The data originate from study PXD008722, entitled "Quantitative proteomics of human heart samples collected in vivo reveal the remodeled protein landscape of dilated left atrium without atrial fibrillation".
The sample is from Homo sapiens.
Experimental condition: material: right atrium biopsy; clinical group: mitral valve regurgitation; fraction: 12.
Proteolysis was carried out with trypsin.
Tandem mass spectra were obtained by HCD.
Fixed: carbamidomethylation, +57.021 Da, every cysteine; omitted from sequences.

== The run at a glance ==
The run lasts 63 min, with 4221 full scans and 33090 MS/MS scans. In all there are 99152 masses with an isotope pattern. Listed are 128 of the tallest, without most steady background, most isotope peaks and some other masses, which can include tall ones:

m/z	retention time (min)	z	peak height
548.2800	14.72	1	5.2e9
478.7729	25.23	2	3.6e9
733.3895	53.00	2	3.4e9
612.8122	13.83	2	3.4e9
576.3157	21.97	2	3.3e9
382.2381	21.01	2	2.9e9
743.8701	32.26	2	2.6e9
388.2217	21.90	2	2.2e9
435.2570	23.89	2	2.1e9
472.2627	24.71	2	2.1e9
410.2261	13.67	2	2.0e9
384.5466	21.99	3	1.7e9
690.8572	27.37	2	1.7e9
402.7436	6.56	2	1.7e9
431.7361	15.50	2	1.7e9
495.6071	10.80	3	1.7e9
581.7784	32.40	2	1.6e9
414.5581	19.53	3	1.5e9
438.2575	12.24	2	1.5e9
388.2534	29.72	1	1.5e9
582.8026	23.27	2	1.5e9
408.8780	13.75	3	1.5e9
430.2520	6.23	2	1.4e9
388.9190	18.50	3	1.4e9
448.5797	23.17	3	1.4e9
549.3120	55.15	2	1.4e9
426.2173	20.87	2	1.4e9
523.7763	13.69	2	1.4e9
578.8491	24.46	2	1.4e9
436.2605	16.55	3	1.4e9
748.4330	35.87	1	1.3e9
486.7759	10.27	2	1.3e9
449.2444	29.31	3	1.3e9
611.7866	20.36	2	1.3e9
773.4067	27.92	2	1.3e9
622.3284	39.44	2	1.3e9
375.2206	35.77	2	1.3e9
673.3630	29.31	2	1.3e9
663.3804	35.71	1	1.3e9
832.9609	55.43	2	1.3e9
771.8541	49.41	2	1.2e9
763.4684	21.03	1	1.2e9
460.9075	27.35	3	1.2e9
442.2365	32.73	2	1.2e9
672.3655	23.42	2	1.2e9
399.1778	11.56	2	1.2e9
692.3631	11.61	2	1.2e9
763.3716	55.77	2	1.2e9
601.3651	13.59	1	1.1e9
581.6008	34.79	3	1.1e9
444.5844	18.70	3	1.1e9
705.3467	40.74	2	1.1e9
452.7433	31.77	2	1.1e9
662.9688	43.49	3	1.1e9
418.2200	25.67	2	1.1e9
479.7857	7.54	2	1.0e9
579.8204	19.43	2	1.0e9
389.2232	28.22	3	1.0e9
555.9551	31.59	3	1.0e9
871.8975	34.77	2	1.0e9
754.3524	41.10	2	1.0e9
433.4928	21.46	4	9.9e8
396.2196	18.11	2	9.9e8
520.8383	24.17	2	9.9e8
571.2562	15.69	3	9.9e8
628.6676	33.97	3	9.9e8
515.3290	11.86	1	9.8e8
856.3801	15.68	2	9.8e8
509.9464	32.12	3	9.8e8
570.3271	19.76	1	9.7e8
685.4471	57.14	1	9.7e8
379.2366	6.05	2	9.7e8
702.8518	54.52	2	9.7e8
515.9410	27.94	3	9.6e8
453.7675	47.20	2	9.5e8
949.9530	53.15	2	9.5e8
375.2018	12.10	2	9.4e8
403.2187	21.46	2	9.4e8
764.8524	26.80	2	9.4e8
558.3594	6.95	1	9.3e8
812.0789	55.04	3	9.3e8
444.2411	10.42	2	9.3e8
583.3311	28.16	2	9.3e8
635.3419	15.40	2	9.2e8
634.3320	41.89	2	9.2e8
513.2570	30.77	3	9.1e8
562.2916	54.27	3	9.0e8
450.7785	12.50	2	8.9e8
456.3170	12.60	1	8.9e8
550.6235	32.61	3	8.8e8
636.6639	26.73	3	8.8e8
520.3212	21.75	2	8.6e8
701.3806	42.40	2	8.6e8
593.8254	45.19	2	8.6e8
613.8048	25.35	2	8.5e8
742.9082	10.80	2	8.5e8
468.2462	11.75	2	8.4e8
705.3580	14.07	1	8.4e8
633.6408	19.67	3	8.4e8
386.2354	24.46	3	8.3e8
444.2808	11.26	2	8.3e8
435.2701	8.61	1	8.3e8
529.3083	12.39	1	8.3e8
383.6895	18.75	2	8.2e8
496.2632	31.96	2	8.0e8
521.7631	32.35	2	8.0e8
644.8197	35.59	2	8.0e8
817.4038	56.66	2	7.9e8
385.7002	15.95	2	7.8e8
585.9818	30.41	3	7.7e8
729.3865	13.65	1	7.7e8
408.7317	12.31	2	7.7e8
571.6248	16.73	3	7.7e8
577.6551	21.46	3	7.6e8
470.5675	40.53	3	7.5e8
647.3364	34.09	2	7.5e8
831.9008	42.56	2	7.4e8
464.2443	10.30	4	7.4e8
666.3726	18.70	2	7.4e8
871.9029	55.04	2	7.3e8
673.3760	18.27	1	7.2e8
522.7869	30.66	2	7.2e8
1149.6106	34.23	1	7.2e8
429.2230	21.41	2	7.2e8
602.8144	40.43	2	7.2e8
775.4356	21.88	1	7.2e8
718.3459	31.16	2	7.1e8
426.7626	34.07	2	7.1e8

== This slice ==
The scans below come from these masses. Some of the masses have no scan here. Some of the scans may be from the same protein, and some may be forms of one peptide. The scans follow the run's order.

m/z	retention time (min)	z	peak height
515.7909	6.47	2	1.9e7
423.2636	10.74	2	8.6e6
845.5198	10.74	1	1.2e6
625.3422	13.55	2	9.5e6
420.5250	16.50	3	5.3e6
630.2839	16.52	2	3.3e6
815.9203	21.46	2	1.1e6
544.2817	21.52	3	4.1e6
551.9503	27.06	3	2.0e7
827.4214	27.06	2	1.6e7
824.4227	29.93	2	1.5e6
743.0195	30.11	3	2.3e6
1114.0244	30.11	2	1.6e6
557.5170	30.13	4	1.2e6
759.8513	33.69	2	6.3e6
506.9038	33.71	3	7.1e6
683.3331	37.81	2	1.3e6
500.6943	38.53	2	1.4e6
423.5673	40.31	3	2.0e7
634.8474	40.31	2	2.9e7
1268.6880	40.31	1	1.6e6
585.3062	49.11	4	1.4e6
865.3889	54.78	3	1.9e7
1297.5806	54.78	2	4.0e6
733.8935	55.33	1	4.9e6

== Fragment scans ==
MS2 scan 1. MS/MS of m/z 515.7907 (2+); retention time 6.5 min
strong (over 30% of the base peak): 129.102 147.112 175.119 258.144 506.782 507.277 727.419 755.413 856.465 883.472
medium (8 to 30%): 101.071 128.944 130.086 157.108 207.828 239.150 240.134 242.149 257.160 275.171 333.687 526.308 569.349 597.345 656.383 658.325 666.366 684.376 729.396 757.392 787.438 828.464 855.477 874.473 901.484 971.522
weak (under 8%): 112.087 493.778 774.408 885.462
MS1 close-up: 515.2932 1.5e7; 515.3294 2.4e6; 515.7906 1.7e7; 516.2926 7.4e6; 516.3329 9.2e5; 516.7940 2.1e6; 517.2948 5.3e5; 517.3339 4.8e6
What each peak is:
ion	m/z
immonium Q	101.071
immonium R-17	112.087
y1-18	157.108
y1	175.119
y2-17	257.160
parent-18^2	506.782
parent-17^2	507.277
b6	658.325
a7	729.396
b7	757.392
y7	787.438
a8	828.464
b8	856.465
y8	874.473
Leading candidate: RSANTQVVR
How sure: very likely
Source protein: Rho GTPase-activating protein 1 (ARHGAP1, Q07960)
Another precursor seems to contribute: VRGVNASAQK/2 at m/z 515.29, with y1 147.112, y2 275.171, b5 526.308, b6 597.345, b7 684.376, b8 755.413, y8 774.408, b9 883.472

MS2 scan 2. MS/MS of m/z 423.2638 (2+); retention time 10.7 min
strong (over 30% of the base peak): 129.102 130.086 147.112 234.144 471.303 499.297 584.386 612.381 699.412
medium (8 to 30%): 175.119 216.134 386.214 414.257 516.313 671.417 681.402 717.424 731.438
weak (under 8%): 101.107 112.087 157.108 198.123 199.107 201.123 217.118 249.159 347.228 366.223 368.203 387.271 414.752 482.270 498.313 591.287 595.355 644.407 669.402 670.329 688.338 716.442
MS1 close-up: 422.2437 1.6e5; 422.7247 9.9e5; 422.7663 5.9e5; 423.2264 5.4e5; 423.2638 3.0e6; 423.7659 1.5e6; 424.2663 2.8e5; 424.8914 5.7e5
What each peak is:
ion	m/z
immonium K	101.107
immonium R-17	112.087
y1-18	129.102
y1-17	130.086
y1	147.112
int(SL)	201.123
y2-18	216.134
y2-17	217.118
y2	234.144
y3	347.228
b4-18	368.203
b4	386.214
parent-18^2	414.257
parent-17^2	414.752
a5	471.303
b5-17	482.270
b5	499.297
a6	584.386
b6-17	595.355
b6	612.381
a7	671.417
b7-18	681.402
b7	699.412
Leading candidate: RAASLLSK
How sure: near certain
Source protein: Isoform 3 of Phosphorylase b kinase regulatory subunit beta (PHKB, Q93100-3)

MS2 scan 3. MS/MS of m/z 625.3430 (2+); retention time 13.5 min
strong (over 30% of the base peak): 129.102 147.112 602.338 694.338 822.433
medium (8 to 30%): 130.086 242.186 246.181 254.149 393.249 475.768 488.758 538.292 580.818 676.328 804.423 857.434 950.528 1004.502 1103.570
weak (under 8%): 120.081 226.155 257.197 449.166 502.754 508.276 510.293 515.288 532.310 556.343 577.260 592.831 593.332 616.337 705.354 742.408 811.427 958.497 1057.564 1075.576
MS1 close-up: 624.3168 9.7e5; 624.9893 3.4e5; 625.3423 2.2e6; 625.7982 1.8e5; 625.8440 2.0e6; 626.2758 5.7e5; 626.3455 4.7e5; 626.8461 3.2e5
What each peak is:
ion	m/z
immonium F	120.081
y1-18	129.102
y1-17	130.086
y1	147.112
int(IK)	242.186
y2	246.181
int(KK)	257.197
y3	393.249
int(GEDF)	449.166
y8^2	475.768
b9^2	502.754
y4	508.276
y9^2	532.310
b5	556.343
parent-18^2	616.337
y6-18	676.328
y6	694.338
b7	742.408
y7-18	804.423
y7	822.433
b8	857.434
y8	950.528
b9	1004.502
a10	1075.576
b10	1103.570
Leading candidate: [Formyl]-ASIKKGEDFVK
How sure: toss-up
Other possibilities: AS[Formyl]IKKGEDFVK, toss-up
The fragments leave the site open.
Source protein: Malate dehydrogenase, mitochondrial (MDH2, P40926)

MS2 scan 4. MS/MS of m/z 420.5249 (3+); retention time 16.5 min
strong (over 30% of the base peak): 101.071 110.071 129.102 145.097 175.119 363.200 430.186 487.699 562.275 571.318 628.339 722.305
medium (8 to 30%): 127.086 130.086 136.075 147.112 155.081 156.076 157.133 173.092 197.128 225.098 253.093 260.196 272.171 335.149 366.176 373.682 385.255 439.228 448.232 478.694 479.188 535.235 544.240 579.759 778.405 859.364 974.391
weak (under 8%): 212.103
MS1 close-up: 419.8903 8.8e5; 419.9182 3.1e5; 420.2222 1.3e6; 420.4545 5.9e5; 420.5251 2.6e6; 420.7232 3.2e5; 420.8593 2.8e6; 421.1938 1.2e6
What each peak is:
ion	m/z
immonium H	110.071
a2	145.097
b2-18	155.081
b2	173.092
y1	175.119
int(N[Deamidated]H-28)	225.098
int(N[Deamidated]H)	253.093
y2	335.149
int(LN[Deamidated]H)	366.176
y6^2	430.186
y3	448.232
y7-17^2	479.188
y7^2	487.699
y8^2	544.240
y4	562.275
y9^2	579.759
y5	722.305
y6	859.364
y7	974.391
Leading candidate: TALN[Deamidated]HCNLCR
How sure: near certain
Source protein: Dynamin-like GTPase OPA1, mitochondrial (OPA1, O60313)

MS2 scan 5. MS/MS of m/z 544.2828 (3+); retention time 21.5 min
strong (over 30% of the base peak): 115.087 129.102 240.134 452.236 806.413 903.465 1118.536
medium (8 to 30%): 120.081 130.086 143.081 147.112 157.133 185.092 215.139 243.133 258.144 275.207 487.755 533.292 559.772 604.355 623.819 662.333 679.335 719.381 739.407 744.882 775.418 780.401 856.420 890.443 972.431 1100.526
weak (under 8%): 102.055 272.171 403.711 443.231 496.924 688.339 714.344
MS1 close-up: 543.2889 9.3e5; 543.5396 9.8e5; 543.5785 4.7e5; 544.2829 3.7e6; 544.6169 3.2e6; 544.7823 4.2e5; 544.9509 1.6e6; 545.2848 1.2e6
What each peak is:
ion	m/z
immonium E	102.055
a2	115.087
y1-18	129.102
y1-17	130.086
b2	143.081
y1	147.112
int(LE-28)	215.139
int(LE)	243.133
y4-18^2	258.144
y2	275.207
y12^3	496.924
y4	533.292
y9^2	559.772
y10^2	623.819
y5	662.333
y11-18^2	679.335
y11^2	688.339
y12^2	744.882
y6	775.418
y13^2	780.401
b8	856.420
y7	890.443
y9-18	1100.526
y9	1118.536
Leading candidate: AALEKPMDLEEEKK
How sure: near certain
Source protein: Calmegin (CLGN, O14967)

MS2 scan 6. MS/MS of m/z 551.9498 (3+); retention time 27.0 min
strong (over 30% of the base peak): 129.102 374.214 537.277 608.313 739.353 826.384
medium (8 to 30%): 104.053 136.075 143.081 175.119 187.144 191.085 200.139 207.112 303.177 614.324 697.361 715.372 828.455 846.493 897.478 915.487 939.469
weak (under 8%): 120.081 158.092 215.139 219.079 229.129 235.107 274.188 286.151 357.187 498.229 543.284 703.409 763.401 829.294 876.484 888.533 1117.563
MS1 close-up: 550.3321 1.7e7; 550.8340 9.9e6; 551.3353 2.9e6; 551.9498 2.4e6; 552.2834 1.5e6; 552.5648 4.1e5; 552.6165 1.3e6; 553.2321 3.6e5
What each peak is:
ion	m/z
immonium M	104.053
immonium Y	136.075
y1-17	158.092
y1	175.119
int(TL-28)	187.144
int(SM-28)	191.085
b2	200.139
int(AY-28)	207.112
int(TL)	215.139
int(SM)	219.079
y2-17	229.129
int(AY)	235.107
y3-17	286.151
y3	303.177
y4-17	357.187
y4	374.214
y5	537.277
b7	543.284
y6	608.313
b8	614.324
b9-18	697.361
b9	715.372
y7	739.353
y8	826.384
b10	828.455
b11-18	897.478
b11	915.487
y9	939.469
b13	1117.563
Leading candidate: AKAGAGSATLSMAYAGAR
How sure: near certain
Source protein: Malate dehydrogenase, mitochondrial (MDH2, P40926)

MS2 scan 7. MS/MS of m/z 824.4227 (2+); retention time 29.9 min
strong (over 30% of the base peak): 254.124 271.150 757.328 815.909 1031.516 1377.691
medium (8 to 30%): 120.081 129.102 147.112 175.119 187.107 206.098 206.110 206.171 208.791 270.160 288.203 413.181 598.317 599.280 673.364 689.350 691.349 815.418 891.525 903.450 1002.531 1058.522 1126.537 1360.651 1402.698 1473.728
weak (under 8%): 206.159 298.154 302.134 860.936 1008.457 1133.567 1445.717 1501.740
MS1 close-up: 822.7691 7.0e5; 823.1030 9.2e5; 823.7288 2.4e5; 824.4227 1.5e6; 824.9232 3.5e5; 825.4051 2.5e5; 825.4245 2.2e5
What each peak is:
ion	m/z
immonium F	120.081
y1	175.119
b2-17	254.124
b2	271.150
y2	288.203
y12^2	689.350
parent-18^2	815.418
parent-17^2	815.909
b8	903.450
y9	1002.531
y10	1133.567
b12	1360.651
y12	1377.691
b13	1473.728
Leading candidate: NRPFMGSISQQNIR
How sure: very likely
Source protein: PIH1 domain-containing protein 1 (PIH1D1, Q9NWS0)

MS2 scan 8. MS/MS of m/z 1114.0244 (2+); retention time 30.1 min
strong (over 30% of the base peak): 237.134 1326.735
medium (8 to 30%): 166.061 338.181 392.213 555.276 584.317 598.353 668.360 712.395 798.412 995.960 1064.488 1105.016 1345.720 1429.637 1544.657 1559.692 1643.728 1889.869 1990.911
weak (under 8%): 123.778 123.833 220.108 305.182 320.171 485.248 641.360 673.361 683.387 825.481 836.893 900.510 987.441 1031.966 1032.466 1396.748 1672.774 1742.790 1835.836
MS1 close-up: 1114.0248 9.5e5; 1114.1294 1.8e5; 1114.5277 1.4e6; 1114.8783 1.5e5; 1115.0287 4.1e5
What each peak is:
ion	m/z
b2	237.134
y3	305.182
b3-18	320.171
b3	338.181
y4	392.213
b4	485.248
y5	555.276
b5	584.317
y6	668.360
b6	683.387
b7	798.412
b14^2	836.893
y17-17^2	987.441
y17^2	995.960
b18-18^2	1031.966
b18-17^2	1032.466
y18^2	1064.488
parent-18^2	1105.016
y12	1429.637
y13	1544.657
b13	1559.692
y14	1643.728
b14	1672.774
y15	1742.790
b15	1835.836
y16	1889.869
y17	1990.911
Leading candidate: VHTFVVDCSNREDIYSSAK
How sure: near certain
Source protein: Estradiol 17-beta-dehydrogenase 11 (HSD17B11, Q8NBQ5)

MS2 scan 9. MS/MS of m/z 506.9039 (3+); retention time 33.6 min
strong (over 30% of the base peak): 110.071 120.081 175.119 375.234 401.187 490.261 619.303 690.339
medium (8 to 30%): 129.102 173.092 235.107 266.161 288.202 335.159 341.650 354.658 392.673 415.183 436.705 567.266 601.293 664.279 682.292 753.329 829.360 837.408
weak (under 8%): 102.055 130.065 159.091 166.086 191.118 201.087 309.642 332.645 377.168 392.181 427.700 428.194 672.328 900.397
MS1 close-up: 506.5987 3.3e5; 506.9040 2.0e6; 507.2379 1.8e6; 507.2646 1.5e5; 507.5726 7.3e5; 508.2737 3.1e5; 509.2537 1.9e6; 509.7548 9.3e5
What each peak is:
ion	m/z
immonium E	102.055
immonium H	110.071
immonium F	120.081
immonium W	159.091
int(AE-28)	173.092
y1	175.119
int(AE)	201.087
b2	266.161
y2	288.202
b5-18^2	332.645
b5^2	341.650
y3	375.234
b6^2	415.183
y4	490.261
b4	567.266
y5-18	601.293
y5	619.303
b5-18	664.279
y6-18	672.328
b5	682.292
y6	690.339
b6	829.360
y7	837.408
b7	900.397
Leading candidate: HKWN[Deamidated]DFAEDSLR
How sure: near certain
Source protein: Dynamin-like GTPase OPA1, mitochondrial (OPA1, O60313)

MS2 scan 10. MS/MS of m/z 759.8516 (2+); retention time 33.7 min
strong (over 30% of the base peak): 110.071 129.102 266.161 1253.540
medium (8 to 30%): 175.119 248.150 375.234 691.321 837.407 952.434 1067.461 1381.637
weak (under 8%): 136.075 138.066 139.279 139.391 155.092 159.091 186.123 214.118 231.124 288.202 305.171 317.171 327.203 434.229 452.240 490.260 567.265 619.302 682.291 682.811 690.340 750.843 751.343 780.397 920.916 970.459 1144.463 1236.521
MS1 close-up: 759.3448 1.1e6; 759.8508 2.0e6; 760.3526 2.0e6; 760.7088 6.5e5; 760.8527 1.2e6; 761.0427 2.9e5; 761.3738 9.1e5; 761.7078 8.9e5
Same neutral mass as scan 9, in a different charge state and at about the same time. Shared peaks include that scan's b5, y1, y2, y3, y4, y5, y6 and y7.
What each peak is:
ion	m/z
immonium H	110.071
immonium W	159.091
y1	175.119
b2-18	248.150
b2	266.161
y2	288.202
y3	375.234
b3-18	434.229
b3	452.240
y4	490.260
b4	567.265
y5	619.302
b5	682.291
y11-17^2	682.811
y6	690.340
y11^2	691.321
parent-18^2	750.843
parent-17^2	751.343
y7	837.407
y8	952.434
y9	1067.461
b9	1144.463
y10-17	1236.521
y10	1253.540
y11	1381.637
Leading candidate: HKWN[Deamidated]DFAEDSLR
How sure: near certain
Source protein: Dynamin-like GTPase OPA1, mitochondrial (OPA1, O60313)

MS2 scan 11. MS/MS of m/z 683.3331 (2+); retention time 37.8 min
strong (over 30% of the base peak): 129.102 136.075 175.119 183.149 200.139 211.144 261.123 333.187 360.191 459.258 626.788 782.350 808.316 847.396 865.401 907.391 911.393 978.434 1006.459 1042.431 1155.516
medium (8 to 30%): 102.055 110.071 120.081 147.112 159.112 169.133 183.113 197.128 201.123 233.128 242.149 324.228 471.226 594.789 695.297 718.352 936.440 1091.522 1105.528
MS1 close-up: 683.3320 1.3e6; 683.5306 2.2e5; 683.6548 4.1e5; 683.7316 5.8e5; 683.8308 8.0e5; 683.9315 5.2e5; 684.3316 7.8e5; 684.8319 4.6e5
What each peak is:
ion	m/z
immonium E	102.055
y1-18	129.102
y1	147.112
a2	183.149
b2	211.144
b3	324.228
int(PLME)	471.226
y10-64^2	594.789
y10^2	626.788
y6-64	718.352
y6	782.350
y7-64	847.396
y7	911.393
y8-64	978.434
y8	1042.431
y9-64	1091.522
y9	1155.516
Leading candidate: LPLMECVQM[Oxidation]TK
How sure: near certain
Source protein: ATP-dependent 6-phosphofructokinase, liver type (PFKL, P17858)

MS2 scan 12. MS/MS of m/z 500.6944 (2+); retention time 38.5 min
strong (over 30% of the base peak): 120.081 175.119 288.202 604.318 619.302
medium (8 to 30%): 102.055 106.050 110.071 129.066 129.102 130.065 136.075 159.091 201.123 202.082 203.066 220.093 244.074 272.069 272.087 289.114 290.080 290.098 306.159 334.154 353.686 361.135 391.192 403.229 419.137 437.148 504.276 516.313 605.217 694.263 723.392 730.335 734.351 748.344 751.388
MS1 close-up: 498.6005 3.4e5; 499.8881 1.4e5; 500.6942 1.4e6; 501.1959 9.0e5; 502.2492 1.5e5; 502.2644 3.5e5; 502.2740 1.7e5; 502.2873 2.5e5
What each peak is:
ion	m/z
a1	102.055
y1	106.050
immonium F	120.081
immonium W	159.091
y2-18	202.082
y2-17	203.066
y2	220.093
b2-18	272.069
y3-18	289.114
b2	290.080
y3-17	290.098
int(FW-28)	306.159
int(FW)	334.154
y4-17	361.135
b3-18	419.137
b3	437.148
b4-18	605.217
b5	694.263
Leading candidate: ECFWASNS
How sure: near certain
Source protein: Molybdopterin synthase catalytic subunit (MOCS2, O96007)

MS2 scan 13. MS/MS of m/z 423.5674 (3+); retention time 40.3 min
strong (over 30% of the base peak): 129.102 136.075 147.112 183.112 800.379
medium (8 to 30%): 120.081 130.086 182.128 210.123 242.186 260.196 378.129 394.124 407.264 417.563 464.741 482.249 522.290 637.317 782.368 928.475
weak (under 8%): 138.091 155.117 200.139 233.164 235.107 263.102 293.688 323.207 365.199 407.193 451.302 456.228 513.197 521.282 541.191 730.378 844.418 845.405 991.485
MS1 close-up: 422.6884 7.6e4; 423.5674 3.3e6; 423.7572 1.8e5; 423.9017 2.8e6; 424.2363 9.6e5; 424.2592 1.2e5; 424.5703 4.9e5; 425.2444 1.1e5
What each peak is:
ion	m/z
immonium F	120.081
y1-18	129.102
y1-17	130.086
immonium Y	136.075
y1	147.112
a2	200.139
b2-18	210.123
int(DF-28)	235.107
y2-18	242.186
y2	260.196
int(DF)	263.102
b3-18	323.207
b6-18^2	365.199
int(DDF)	378.129
int(YDD)	394.124
int(KYD)	407.193
y3	407.264
parent-18^3	417.563
b4-18	451.302
y7-17^2	456.228
y7^2	464.741
y8^2	521.282
y4	522.290
int(YDDF)	541.191
y5	637.317
b6-17	730.378
y6-18	782.368
y6	800.379
b7-18	844.418
b7-17	845.405
y7	928.475
b8-18	991.485
Leading candidate: QVLKYDDFLK
How sure: near certain
Source protein: Rho GTPase-activating protein 1 (ARHGAP1, Q07960)

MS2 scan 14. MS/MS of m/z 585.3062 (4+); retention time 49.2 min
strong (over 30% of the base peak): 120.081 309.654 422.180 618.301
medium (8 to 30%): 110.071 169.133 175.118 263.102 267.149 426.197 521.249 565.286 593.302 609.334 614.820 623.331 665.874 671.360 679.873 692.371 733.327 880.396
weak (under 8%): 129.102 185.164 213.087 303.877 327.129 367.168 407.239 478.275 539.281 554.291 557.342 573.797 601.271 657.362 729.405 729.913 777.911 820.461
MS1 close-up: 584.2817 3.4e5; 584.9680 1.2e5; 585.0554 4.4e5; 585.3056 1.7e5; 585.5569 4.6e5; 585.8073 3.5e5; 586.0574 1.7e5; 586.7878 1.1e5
What each peak is:
ion	m/z
immonium H	110.071
immonium F	120.081
y1	175.118
int(PD)	213.087
int(FD)	263.102
y5^2	309.654
int(PDN)	327.129
y6^2	367.168
b4	407.239
y3	422.180
int(PDNV)	426.197
b5	478.275
y4	521.249
int(PDNVL)	539.281
b11-17^2	565.286
b11^2	573.797
b6	593.302
y5-17	601.271
b12-17^2	614.820
y5	618.301
b12^2	623.331
b13-17^2	671.360
b13^2	679.873
b7	692.371
b14^2	729.405
b14^2 M+1	729.913
y6	733.327
b8	820.461
y7	880.396
Leading candidate: GLVHADVKPDNVLVFDPVCSR via the M+1 peak
How sure: near certain
Source protein: Uncharacterized serine/threonine-protein kinase SBK3 (SBK3, P0C264)

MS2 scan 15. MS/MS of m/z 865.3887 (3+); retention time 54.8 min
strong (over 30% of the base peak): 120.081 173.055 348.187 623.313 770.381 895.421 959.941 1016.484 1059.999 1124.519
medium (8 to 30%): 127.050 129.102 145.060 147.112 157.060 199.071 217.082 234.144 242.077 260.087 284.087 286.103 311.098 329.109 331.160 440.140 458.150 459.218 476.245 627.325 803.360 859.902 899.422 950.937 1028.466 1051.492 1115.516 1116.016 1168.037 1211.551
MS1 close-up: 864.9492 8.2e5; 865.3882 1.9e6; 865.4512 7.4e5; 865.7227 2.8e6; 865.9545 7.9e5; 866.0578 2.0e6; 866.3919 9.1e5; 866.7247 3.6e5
What each peak is:
ion	m/z
immonium F	120.081
y1-18	129.102
a2	145.060
y1	147.112
b2	173.055
int(SE-18)	199.071
int(SE)	217.082
y2	234.144
b3-18	242.077
b3	260.087
b4-18	329.109
y3-17	331.160
y3	348.187
b5-18	458.150
y4-17	459.218
y4	476.245
y5	623.313
y6	770.381
y12^2	803.360
y13^2	859.902
y14^2	895.421
y7	899.422
y15-18^2	950.937
y15^2	959.941
y16^2	1016.484
y8	1028.466
y17-17^2	1051.492
y17^2	1059.999
y18-18^2	1115.516
y18-17^2	1116.016
y18^2	1124.519
y19^2	1168.037
y20^2	1211.551
Leading candidate: GN[Deamidated]SSESIEAIREYEEEFFQNSK
How sure: very likely
Source protein: Dynamin-like GTPase OPA1, mitochondrial (OPA1, O60313)

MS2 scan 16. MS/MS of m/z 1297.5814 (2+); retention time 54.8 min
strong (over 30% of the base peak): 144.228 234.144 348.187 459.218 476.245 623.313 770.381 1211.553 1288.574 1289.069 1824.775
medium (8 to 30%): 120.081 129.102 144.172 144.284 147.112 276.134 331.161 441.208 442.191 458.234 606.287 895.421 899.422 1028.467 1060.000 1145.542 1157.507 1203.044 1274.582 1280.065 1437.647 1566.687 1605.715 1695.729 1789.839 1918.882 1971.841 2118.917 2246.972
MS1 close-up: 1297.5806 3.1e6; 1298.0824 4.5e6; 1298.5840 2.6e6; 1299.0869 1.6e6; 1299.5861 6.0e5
The same neutral mass as scan 15, in a different charge state and at about the same time. The peaks in common include that scan's y4, y5, y6, y7, y8, y14^2, y17^2 and y20^2.
What each peak is:
ion	m/z
immonium F	120.081
y1-18	129.102
y1	147.112
y2	234.144
int(FQ)	276.134
y3-17	331.161
y3	348.187
y4-18	458.234
y4-17	459.218
y4	476.245
y5-17	606.287
y5	623.313
y6	770.381
y14^2	895.421
y7	899.422
y8	1028.467
y17^2	1060.000
b11	1145.542
y9	1157.507
y20-17^2	1203.044
y20^2	1211.553
b12	1274.582
parent-18^2	1288.574
parent-17^2	1289.069
b13	1437.647
b14	1566.687
y12	1605.715
b15	1695.729
y14	1789.839
b16	1824.775
y15	1918.882
b17	1971.841
b18	2118.917
b19	2246.972
Leading candidate: GN[Deamidated]SSESIEAIREYEEEFFQNSK
How sure: near certain
Source protein: Dynamin-like GTPase OPA1, mitochondrial (OPA1, O60313)

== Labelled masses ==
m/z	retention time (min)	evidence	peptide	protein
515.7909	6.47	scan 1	RSANTQVVR	ARHGAP1
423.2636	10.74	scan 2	RAASLLSK	PHKB
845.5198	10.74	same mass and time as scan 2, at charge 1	RAASLLSK	PHKB
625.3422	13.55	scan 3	[Formyl]-ASIKKGEDFVK (site uncertain)	MDH2
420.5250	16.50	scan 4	TALN[Deamidated]HCNLCR	OPA1
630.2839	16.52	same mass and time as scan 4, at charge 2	TALN[Deamidated]HCNLCR	OPA1
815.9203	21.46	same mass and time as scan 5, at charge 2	AALEKPMDLEEEKK	CLGN
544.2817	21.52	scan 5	AALEKPMDLEEEKK	CLGN
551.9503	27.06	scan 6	AKAGAGSATLSMAYAGAR	MDH2
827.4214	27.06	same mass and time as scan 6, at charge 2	AKAGAGSATLSMAYAGAR	MDH2
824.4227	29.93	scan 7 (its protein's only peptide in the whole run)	NRPFMGSISQQNIR	PIH1D1 (rests on one peptide)
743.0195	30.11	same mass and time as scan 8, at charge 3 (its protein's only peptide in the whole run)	VHTFVVDCSNREDIYSSAK	HSD17B11 (rests on one peptide)
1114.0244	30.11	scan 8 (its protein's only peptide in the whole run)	VHTFVVDCSNREDIYSSAK	HSD17B11 (rests on one peptide)
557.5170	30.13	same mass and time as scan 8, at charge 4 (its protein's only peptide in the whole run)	VHTFVVDCSNREDIYSSAK	HSD17B11 (rests on one peptide)
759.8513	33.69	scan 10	HKWN[Deamidated]DFAEDSLR	OPA1
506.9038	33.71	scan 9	HKWN[Deamidated]DFAEDSLR	OPA1
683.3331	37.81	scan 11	LPLMECVQM[Oxidation]TK	PFKL
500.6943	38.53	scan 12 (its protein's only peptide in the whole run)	ECFWASNS	MOCS2 (rests on one peptide)
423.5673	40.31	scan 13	QVLKYDDFLK	ARHGAP1
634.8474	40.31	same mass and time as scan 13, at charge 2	QVLKYDDFLK	ARHGAP1
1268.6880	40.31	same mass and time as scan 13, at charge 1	QVLKYDDFLK	ARHGAP1
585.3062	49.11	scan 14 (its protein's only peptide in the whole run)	GLVHADVKPDNVLVFDPVCSR via the M+1 peak	SBK3 (rests on one peptide)
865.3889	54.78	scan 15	GN[Deamidated]SSESIEAIREYEEEFFQNSK	OPA1
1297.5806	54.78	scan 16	GN[Deamidated]SSESIEAIREYEEEFFQNSK	OPA1
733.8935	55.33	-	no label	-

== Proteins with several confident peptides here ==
- Scans 1 and 13: 2 peptides of Rho GTPase-activating protein 1 (ARHGAP1, Q07960). These scans cover residues 209-218 and 283-291 of its 439 residues.
- Scans 3 and 6: 2 peptides of Malate dehydrogenase, mitochondrial (MDH2, P40926). These scans cover residues 240-257 and 325-335 of its 338 residues.
- Scans 4, 9, 10, 15 and 16: 3 peptides of Dynamin-like GTPase OPA1, mitochondrial (OPA1, O60313). These scans cover residues 506-527, 712-723 and 848-857 of its 960 residues.